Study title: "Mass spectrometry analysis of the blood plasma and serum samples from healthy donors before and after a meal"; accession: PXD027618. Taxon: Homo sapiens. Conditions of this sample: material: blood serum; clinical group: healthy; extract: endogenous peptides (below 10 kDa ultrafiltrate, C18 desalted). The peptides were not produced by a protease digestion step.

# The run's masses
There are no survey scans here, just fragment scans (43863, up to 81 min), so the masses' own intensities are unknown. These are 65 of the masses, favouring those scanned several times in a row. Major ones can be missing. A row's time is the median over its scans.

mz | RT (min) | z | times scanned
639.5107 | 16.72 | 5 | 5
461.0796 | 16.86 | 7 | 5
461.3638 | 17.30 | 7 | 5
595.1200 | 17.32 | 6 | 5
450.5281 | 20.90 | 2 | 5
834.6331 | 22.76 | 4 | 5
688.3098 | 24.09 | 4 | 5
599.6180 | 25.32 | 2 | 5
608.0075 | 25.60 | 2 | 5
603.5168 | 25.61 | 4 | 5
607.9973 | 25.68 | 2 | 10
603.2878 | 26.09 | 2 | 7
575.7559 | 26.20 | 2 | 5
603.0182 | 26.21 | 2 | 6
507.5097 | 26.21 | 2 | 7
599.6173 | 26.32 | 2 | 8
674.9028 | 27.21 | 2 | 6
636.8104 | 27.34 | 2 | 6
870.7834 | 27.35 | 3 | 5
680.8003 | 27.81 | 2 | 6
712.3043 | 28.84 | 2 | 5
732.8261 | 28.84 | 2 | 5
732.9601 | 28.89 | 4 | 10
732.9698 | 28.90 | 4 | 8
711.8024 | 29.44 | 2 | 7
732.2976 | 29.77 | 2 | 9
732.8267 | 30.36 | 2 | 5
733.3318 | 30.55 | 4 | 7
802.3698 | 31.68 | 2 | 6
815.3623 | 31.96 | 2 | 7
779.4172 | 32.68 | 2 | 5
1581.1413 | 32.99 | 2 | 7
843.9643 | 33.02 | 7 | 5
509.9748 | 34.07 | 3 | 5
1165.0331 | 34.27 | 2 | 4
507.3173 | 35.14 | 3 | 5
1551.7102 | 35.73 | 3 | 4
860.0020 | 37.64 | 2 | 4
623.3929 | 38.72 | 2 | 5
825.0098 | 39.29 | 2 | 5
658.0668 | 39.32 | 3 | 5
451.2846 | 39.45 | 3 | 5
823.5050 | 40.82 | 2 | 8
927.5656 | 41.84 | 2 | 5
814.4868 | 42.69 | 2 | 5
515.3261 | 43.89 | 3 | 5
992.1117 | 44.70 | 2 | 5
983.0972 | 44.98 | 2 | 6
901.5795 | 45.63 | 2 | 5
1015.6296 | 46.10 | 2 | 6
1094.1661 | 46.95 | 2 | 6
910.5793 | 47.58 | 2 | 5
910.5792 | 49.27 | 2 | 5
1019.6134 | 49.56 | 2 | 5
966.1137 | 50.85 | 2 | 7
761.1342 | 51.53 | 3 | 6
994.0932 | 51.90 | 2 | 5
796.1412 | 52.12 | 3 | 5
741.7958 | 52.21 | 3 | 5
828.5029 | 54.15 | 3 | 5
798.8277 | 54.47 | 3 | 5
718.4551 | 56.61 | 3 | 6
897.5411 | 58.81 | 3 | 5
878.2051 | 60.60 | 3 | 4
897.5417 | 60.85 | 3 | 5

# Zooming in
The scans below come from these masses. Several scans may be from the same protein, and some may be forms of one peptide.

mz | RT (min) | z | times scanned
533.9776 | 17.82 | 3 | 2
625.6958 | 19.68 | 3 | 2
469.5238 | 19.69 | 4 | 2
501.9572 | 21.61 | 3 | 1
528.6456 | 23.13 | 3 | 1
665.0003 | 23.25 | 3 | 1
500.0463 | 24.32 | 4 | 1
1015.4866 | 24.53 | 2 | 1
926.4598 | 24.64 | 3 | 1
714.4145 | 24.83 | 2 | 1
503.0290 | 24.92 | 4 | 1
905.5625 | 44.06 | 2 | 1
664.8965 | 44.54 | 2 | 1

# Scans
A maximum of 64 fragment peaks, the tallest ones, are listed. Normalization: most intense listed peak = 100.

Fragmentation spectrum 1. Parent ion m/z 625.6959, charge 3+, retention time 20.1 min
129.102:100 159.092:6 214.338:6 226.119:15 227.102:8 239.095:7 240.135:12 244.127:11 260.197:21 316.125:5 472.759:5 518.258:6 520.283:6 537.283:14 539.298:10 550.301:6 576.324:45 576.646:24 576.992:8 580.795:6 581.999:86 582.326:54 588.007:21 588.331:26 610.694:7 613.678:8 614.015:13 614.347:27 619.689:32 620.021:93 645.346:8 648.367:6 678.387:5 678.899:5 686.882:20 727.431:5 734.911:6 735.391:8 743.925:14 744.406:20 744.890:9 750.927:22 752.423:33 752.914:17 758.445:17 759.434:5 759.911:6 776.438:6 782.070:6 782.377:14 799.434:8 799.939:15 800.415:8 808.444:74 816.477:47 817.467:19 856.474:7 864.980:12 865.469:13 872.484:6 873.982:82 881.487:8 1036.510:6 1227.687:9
ID: KDKTLLRDEKKMEKL, 99%
From: Talin-1 (TLN1, Q9Y490)
Ions assigned: 226.12 -> b2-H2O | 227.10 -> b2-NH3 | 244.13 -> b2 | 260.20 -> y2 | 520.28 -> y4 | 550.30 -> b9^2+ | 614.35 -> b10^2+ | 619.69 -> p-H2O^3+ | 620.02 -> p-NH3^3+ | 648.37 -> y5 | 678.39 -> b11^2+ | 734.91 -> b12-H2O^2+ | 735.39 -> b12-NH3^2+ | 743.93 -> b12^2+ | 752.42 -> y12^2+ | 758.45 -> y6-H2O | 759.43 -> y6-NH3 | 799.43 -> b13-H2O^2+ | 799.94 -> b13-NH3^2+ | 808.44 -> b13^2+ | 816.48 -> y13^2+ | 864.98 -> y14-H2O^2+ | 865.47 -> y14-NH3^2+ | 872.48 -> b14^2+ | 873.98 -> y14^2+ | 1227.69 -> b10

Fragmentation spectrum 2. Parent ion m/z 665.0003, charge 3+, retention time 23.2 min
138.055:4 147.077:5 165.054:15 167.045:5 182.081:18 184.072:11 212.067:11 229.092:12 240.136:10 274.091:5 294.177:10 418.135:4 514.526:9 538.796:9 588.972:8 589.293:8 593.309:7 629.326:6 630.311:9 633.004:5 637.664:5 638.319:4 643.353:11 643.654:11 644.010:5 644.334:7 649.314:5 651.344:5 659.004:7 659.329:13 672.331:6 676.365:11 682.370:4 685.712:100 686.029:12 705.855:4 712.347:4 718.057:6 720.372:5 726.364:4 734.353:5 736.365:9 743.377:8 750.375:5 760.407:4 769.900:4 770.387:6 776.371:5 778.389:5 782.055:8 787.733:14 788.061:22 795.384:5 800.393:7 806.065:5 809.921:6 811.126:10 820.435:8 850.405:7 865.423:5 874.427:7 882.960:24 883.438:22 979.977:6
ID: NNPEKLNRFQQDSQKF, 90%
From: Arf-GAP with coiled-coil, ANK repeat and PH domain-containing protein 2 (ACAP2, Q15057)
Ions assigned: 212.07 -> b2-NH3 | 229.09 -> b2 | 294.18 -> y2 | 588.97 -> y14^3+ | 649.31 -> y10^2+ | 705.86 -> y11^2+ | 769.90 -> y12^2+ | 850.41 -> b14^2+ | 874.43 -> y14-NH3^2+

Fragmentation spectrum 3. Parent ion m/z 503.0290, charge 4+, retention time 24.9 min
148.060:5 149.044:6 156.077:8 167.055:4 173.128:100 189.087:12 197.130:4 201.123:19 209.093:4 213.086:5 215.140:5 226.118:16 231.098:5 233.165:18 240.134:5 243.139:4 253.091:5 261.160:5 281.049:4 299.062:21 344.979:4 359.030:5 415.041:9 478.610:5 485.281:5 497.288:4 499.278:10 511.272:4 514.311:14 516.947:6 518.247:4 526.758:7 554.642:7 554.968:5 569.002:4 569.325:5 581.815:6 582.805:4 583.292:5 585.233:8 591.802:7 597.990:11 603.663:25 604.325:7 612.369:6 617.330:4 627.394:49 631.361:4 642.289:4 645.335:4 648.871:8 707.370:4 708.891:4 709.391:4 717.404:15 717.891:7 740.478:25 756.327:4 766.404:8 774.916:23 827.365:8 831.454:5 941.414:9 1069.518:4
ID: TVFLDHENANKILNRPK, 99%
From: Coagulation factor IX (F9, P00740)
Ions assigned: 173.13 -> a2 | 201.12 -> b2 | 233.17 -> internal FL-CO | 253.09 -> internal DH | 261.16 -> internal FL | 478.61 -> y12^3+ | 497.29 -> y4-NH3 | 514.31 -> y4 | 516.95 -> y13^3+ | 554.64 -> y14^3+ | 603.66 -> y15^3+ | 627.39 -> y5 | 648.87 -> y11^2+ | 708.89 -> y12-NH3^2+ | 709.39 -> y12-NH3^2+ iso1 | 717.40 -> y12^2+ | 740.48 -> y6 | 766.40 -> y13-NH3^2+ | 774.92 -> y13^2+ | 831.45 -> y14^2+

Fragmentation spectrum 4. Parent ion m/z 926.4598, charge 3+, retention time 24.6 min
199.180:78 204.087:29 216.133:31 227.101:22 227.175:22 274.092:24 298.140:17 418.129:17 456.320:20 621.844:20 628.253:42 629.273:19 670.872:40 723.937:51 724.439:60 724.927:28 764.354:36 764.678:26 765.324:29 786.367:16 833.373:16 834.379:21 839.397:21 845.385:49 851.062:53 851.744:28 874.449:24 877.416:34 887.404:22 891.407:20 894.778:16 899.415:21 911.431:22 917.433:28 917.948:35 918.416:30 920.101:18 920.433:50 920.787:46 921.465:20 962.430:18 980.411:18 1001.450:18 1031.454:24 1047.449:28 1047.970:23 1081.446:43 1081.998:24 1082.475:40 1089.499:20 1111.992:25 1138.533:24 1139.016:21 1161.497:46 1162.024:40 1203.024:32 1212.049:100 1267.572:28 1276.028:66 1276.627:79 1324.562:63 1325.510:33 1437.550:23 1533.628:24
ID: LIKTVETRDGQVINETSQHHDDLE, 90%
From: Vimentin (VIM, P08670)
Ions assigned: 199.18 -> a2 | 227.18 -> b2 | 456.32 -> b4 | 628.25 -> y5 | 670.87 -> b12^2+ | 765.32 -> y6 | 920.79 -> p-NH3^3+ | 980.41 -> y8 | 1081.45 -> y9 | 1111.99 -> y19^2+ | 1212.05 -> y21^2+ | 1267.57 -> y22-NH3^2+ | 1324.56 -> y11

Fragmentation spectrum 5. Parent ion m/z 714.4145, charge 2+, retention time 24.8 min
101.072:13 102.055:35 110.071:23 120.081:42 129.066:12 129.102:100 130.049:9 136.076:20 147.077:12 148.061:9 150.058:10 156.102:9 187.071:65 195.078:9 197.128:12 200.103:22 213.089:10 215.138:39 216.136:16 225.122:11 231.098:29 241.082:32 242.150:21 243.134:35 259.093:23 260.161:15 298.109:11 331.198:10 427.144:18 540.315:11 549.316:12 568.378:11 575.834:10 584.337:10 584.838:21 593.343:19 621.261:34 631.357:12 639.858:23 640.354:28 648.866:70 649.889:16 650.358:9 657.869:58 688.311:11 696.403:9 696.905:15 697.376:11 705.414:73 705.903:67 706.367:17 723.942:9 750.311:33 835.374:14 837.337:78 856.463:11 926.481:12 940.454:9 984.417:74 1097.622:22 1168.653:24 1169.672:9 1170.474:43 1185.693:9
ID: ELEEARKKLAQI, 99%
From: Talin-1 (TLN1, Q9Y490) (or a close relative)
Ions assigned: 101.07 -> imm(Q) | 102.06 -> a1 | 215.14 -> a2 | 225.12 -> b2-H2O | 242.15 -> y2-H2O | 243.13 -> b2 | 260.16 -> y2 | 331.20 -> y3 | 540.32 -> b9-H2O^2+ | 549.32 -> b9^2+ | 575.83 -> b10-H2O^2+ | 584.34 -> y10-H2O^2+ | 584.84 -> b10^2+ | 593.34 -> y10^2+ | 639.86 -> b11-H2O^2+ | 640.35 -> b11-NH3^2+ | 648.87 -> b11^2+ | 649.89 -> y11^2+ | 705.41 -> p-H2O^2+ | 705.90 -> p-NH3^2+ | 856.46 -> b7 | 1097.62 -> b9 | 1168.65 -> b10 | 1185.69 -> y10

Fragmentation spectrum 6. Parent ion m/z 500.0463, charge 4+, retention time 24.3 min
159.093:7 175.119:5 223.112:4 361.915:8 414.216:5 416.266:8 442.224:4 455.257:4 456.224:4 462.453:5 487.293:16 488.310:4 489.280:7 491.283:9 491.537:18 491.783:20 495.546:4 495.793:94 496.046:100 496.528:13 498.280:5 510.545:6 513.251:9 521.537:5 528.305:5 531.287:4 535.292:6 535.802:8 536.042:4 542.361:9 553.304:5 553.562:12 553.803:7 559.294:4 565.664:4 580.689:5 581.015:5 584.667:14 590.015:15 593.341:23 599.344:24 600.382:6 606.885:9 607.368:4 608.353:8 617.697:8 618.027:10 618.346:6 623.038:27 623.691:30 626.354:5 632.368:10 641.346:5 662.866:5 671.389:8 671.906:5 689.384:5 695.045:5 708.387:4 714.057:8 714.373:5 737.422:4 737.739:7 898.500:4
ID: KERELEEARKKLAQIR, 99%
From: Talin-1 (TLN1, Q9Y490) (or a close relative)
Ions assigned: 175.12 -> y1 | 361.92 -> y9^3+ | 416.27 -> y3 | 487.29 -> y4 | 495.55 -> p-H2O^4+ | 495.79 -> p-NH3^4+ | 496.05 -> p-NH3^4+ iso1 | 542.36 -> y9^2+ | 580.69 -> y14^3+ | 600.38 -> y5 | 606.89 -> y10^2+ | 608.35 -> b15^3+ | 623.69 -> y15^3+ | 626.35 -> b10-H2O^2+ | 671.39 -> y11^2+

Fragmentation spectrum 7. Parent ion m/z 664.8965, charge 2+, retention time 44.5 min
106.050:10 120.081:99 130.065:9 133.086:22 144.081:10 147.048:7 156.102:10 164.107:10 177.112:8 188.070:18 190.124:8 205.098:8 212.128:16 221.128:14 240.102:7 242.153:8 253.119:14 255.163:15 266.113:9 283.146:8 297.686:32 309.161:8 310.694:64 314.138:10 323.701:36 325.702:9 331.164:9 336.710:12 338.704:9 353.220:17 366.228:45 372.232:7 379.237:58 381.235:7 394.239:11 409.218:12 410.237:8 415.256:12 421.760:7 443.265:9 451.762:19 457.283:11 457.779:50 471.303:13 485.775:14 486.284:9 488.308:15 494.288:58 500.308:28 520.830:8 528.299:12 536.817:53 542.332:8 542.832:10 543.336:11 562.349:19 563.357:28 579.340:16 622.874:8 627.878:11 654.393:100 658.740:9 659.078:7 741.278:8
ID: not identified

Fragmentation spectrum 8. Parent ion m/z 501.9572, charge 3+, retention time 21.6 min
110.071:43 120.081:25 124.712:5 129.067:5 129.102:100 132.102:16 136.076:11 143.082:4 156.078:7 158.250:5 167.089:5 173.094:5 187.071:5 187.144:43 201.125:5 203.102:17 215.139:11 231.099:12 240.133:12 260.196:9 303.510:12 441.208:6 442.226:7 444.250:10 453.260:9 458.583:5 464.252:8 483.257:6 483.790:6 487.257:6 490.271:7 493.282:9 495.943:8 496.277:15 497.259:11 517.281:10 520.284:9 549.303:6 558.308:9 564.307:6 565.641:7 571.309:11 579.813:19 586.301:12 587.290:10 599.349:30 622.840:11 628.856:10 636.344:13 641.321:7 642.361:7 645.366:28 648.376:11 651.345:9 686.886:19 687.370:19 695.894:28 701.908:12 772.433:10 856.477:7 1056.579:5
Against scan 1, the neutral mass is about 371.22 Da lighter. Recurring here: that scan's y2, y4 and y5. Moved by the same mass, divided by the ion's charge: scan 1's b13^2+ to 622.84 (b10^2+ here), b14^2+ to 686.89 (b11^2+ here).
ID: TLLRDEKKMEKL, 99%
From: Talin-1 (TLN1, Q9Y490)
Ions assigned: 132.10 -> y1 | 187.14 -> a2 | 215.14 -> b2 | 260.20 -> y2 | 444.25 -> y7-H2O^2+ | 453.26 -> y7^2+ | 483.79 -> b8-H2O^2+ | 496.28 -> p-NH3^3+ | 517.28 -> internal EKKM | 520.28 -> y4 | 579.81 -> y9-H2O^2+ | 599.35 -> b5 | 622.84 -> b10^2+ | 645.37 -> y10^2+ | 648.38 -> y5 | 686.89 -> b11^2+ | 701.91 -> y11^2+

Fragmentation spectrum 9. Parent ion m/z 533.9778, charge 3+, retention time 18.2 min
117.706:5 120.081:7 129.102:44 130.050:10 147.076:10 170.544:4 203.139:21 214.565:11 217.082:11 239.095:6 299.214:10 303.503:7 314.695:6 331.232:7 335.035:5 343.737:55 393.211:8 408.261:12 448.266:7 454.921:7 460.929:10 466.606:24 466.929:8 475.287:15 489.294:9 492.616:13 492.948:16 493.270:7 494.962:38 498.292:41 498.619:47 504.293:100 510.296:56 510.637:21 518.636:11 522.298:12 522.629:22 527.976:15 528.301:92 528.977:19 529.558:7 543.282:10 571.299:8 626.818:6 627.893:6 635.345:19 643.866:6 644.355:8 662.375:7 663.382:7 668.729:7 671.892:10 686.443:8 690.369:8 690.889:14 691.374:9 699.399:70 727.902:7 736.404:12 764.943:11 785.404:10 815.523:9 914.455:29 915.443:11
Against scan 6, this peptide measures about 397.24 Da lighter. Shifted by that mass, divided by the ion's charge: scan 6's y5 to 203.14 (y2 here), y9^2+ to 343.74 (y6^2+ here), y10^2+ to 408.26 (y7^2+ here), y14^3+ to 448.27 (y11^3+ here).
ID: KERELEEARKKLA, 99%
From: Talin-1 (TLN1, Q9Y490) (or a close relative)
Ions assigned: 203.14 -> y2 | 331.23 -> y3 | 343.74 -> y6^2+ | 393.21 -> b6^2+ | 408.26 -> y7^2+ | 448.27 -> y11^3+ | 527.98 -> p-H2O^3+ | 528.30 -> p-NH3^3+ | 543.28 -> b4 | 571.30 -> b9^2+ | 635.35 -> b10^2+ | 663.38 -> y11-NH3^2+ | 671.89 -> y11^2+ | 690.89 -> b11-NH3^2+ | 699.40 -> b11^2+ | 727.90 -> y12-NH3^2+ | 736.40 -> y12^2+ | 785.40 -> b6 | 815.52 -> y7 | 914.46 -> b7

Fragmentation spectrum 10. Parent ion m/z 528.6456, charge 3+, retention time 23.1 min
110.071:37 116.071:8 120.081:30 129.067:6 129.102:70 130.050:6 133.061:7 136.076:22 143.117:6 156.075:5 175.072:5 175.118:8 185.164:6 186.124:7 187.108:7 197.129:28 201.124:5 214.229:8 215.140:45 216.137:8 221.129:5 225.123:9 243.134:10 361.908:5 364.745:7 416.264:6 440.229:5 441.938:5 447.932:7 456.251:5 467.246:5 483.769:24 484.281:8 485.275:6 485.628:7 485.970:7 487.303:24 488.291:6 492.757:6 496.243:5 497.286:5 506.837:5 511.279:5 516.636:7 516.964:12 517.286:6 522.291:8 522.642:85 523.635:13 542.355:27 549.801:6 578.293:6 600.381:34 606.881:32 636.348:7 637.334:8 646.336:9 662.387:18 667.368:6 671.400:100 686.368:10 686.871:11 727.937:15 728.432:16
Compared with scan 5, this peptide measures about 156.10 Da heavier. The peaks in common include that scan's b2. Moved by the same mass, divided by the ion's charge: scan 5's y2 to 416.26 (y3 here), y3 to 487.30 (y4 here), y10^2+ to 671.40 (y11^2+ here), y11^2+ to 727.94 (y12^2+ here).
ID: ELEEARKKLAQIR, 99%
From: Talin-1 (TLN1, Q9Y490) (or a close relative)
Ions assigned: 175.12 -> y1 | 215.14 -> a2 | 225.12 -> b2-H2O | 243.13 -> b2 | 364.75 -> y6^2+ | 416.26 -> y3 | 483.77 -> b8-H2O^2+ | 485.63 -> y12^3+ | 487.30 -> y4 | 506.84 -> y8^2+ | 522.64 -> p-H2O^3+ | 542.36 -> y9^2+ | 600.38 -> y5 | 606.88 -> y10^2+ | 662.39 -> y11-H2O^2+ | 671.40 -> y11^2+ | 727.94 -> y12^2+

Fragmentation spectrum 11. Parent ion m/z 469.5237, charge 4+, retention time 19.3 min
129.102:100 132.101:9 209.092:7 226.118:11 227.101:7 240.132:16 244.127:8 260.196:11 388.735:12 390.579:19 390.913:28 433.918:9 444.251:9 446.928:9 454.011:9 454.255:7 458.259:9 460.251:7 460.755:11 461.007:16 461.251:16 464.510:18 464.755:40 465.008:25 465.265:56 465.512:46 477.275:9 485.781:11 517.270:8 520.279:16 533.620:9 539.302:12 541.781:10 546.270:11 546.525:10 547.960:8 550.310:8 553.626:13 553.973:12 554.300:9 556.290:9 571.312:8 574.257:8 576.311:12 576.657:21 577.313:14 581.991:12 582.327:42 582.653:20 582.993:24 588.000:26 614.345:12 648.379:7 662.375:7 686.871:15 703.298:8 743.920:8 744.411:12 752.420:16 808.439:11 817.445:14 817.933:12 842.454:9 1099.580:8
The same neutral mass as scan 1, in a different charge state. Recurring here: that scan's b9^2+, b10^2+, b12^2+, b13^2+, y2, y4, y5 and y12^2+.
ID: KDKTLLRDEKKMEKL, 99%
From: Talin-1 (TLN1, Q9Y490)
Ions assigned: 132.10 -> y1 | 226.12 -> b2-H2O | 227.10 -> b2-NH3 | 244.13 -> b2 | 260.20 -> y2 | 388.74 -> y6^2+ | 444.25 -> y7-H2O^2+ | 458.26 -> internal DKTL | 465.27 -> p-NH3^4+ | 465.51 -> p-NH3^4+ iso1 | 477.28 -> b8-NH3^2+ | 485.78 -> b8^2+ | 520.28 -> y4 | 539.30 -> b13^3+ | 550.31 -> b9^2+ | 581.99 -> b14^3+ | 582.99 -> y14^3+ | 614.35 -> b10^2+ | 648.38 -> y5 | 743.92 -> b12^2+ | 752.42 -> y12^2+ | 808.44 -> b13^2+

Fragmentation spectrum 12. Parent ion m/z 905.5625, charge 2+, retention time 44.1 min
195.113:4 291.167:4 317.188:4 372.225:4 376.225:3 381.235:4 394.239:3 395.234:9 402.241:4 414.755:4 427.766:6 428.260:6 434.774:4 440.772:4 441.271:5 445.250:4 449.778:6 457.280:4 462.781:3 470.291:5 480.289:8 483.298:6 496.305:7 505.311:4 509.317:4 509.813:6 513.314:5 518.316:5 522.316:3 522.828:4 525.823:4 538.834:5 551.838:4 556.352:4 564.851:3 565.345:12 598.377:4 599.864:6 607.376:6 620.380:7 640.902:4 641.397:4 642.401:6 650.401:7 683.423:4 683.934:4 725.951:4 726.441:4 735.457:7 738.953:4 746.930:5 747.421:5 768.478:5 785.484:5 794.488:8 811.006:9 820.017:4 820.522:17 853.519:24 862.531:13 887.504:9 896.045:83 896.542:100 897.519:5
ID: unidentified

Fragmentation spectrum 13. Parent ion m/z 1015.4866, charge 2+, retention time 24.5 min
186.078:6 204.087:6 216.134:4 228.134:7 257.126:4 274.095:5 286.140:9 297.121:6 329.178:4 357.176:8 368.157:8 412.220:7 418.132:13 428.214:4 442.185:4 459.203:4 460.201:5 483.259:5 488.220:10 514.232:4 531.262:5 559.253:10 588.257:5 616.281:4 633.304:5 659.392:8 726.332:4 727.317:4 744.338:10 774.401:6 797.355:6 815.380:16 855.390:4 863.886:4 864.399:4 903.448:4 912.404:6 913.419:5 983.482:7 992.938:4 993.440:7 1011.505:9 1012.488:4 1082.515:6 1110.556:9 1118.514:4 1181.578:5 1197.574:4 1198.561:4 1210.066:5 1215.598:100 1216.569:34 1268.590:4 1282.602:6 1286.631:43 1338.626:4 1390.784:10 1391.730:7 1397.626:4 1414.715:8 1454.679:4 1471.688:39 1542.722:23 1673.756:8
ID: AGVEMAGQAPSQEDRAQVVS, 99%
From: Talin-1 (TLN1, Q9Y490)
Ions assigned: 228.13 -> b3 | 257.13 -> internal AGQ | 286.14 -> internal GVE | 329.18 -> a4 | 357.18 -> b4 | 488.22 -> b5 | 531.26 -> a6 | 559.25 -> b6 | 616.28 -> b7 | 659.39 -> y6 | 726.33 -> b8-H2O | 727.32 -> b8-NH3 | 744.34 -> b8 | 774.40 -> y7 | 797.36 -> b9-H2O | 815.38 -> b9 | 855.39 -> b17-NH3^2+ | 863.89 -> b17^2+ | 903.45 -> y8 | 913.42 -> b18^2+ | 1197.57 -> y11-H2O | 1198.56 -> y11-NH3 | 1215.60 -> y11 | 1286.63 -> y12 | 1414.72 -> y13 | 1454.68 -> y14-NH3 | 1471.69 -> y14 | 1542.72 -> y15

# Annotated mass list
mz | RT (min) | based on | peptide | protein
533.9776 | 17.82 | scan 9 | KERELEEARKKLA | TLN1 (or a close relative)
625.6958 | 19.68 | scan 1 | KDKTLLRDEKKMEKL | TLN1
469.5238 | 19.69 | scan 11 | KDKTLLRDEKKMEKL | TLN1
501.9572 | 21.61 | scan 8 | TLLRDEKKMEKL | TLN1
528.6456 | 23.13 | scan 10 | ELEEARKKLAQIR | TLN1 (or a close relative)
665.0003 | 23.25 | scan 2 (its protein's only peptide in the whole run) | NNPEKLNRFQQDSQKF | ACAP2 (rests on one peptide)
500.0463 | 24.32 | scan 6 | KERELEEARKKLAQIR | TLN1 (or a close relative)
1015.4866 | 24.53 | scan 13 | AGVEMAGQAPSQEDRAQVVS | TLN1
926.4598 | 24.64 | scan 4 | LIKTVETRDGQVINETSQHHDDLE | VIM
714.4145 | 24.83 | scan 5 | ELEEARKKLAQI | TLN1 (or a close relative)
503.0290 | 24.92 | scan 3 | TVFLDHENANKILNRPK | F9
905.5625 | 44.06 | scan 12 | unknown | -
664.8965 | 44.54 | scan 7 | unknown | -

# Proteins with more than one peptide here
- Scans 1, 5, 6, 8, 9, 10, 11 and 13: 7 peptides of Talin-1 (TLN1, Q9Y490). These scans cover residues 147-161, 1284-1303 and 2511-2526 of its 2541 residues. 4 of the peptides could also come from a close relative.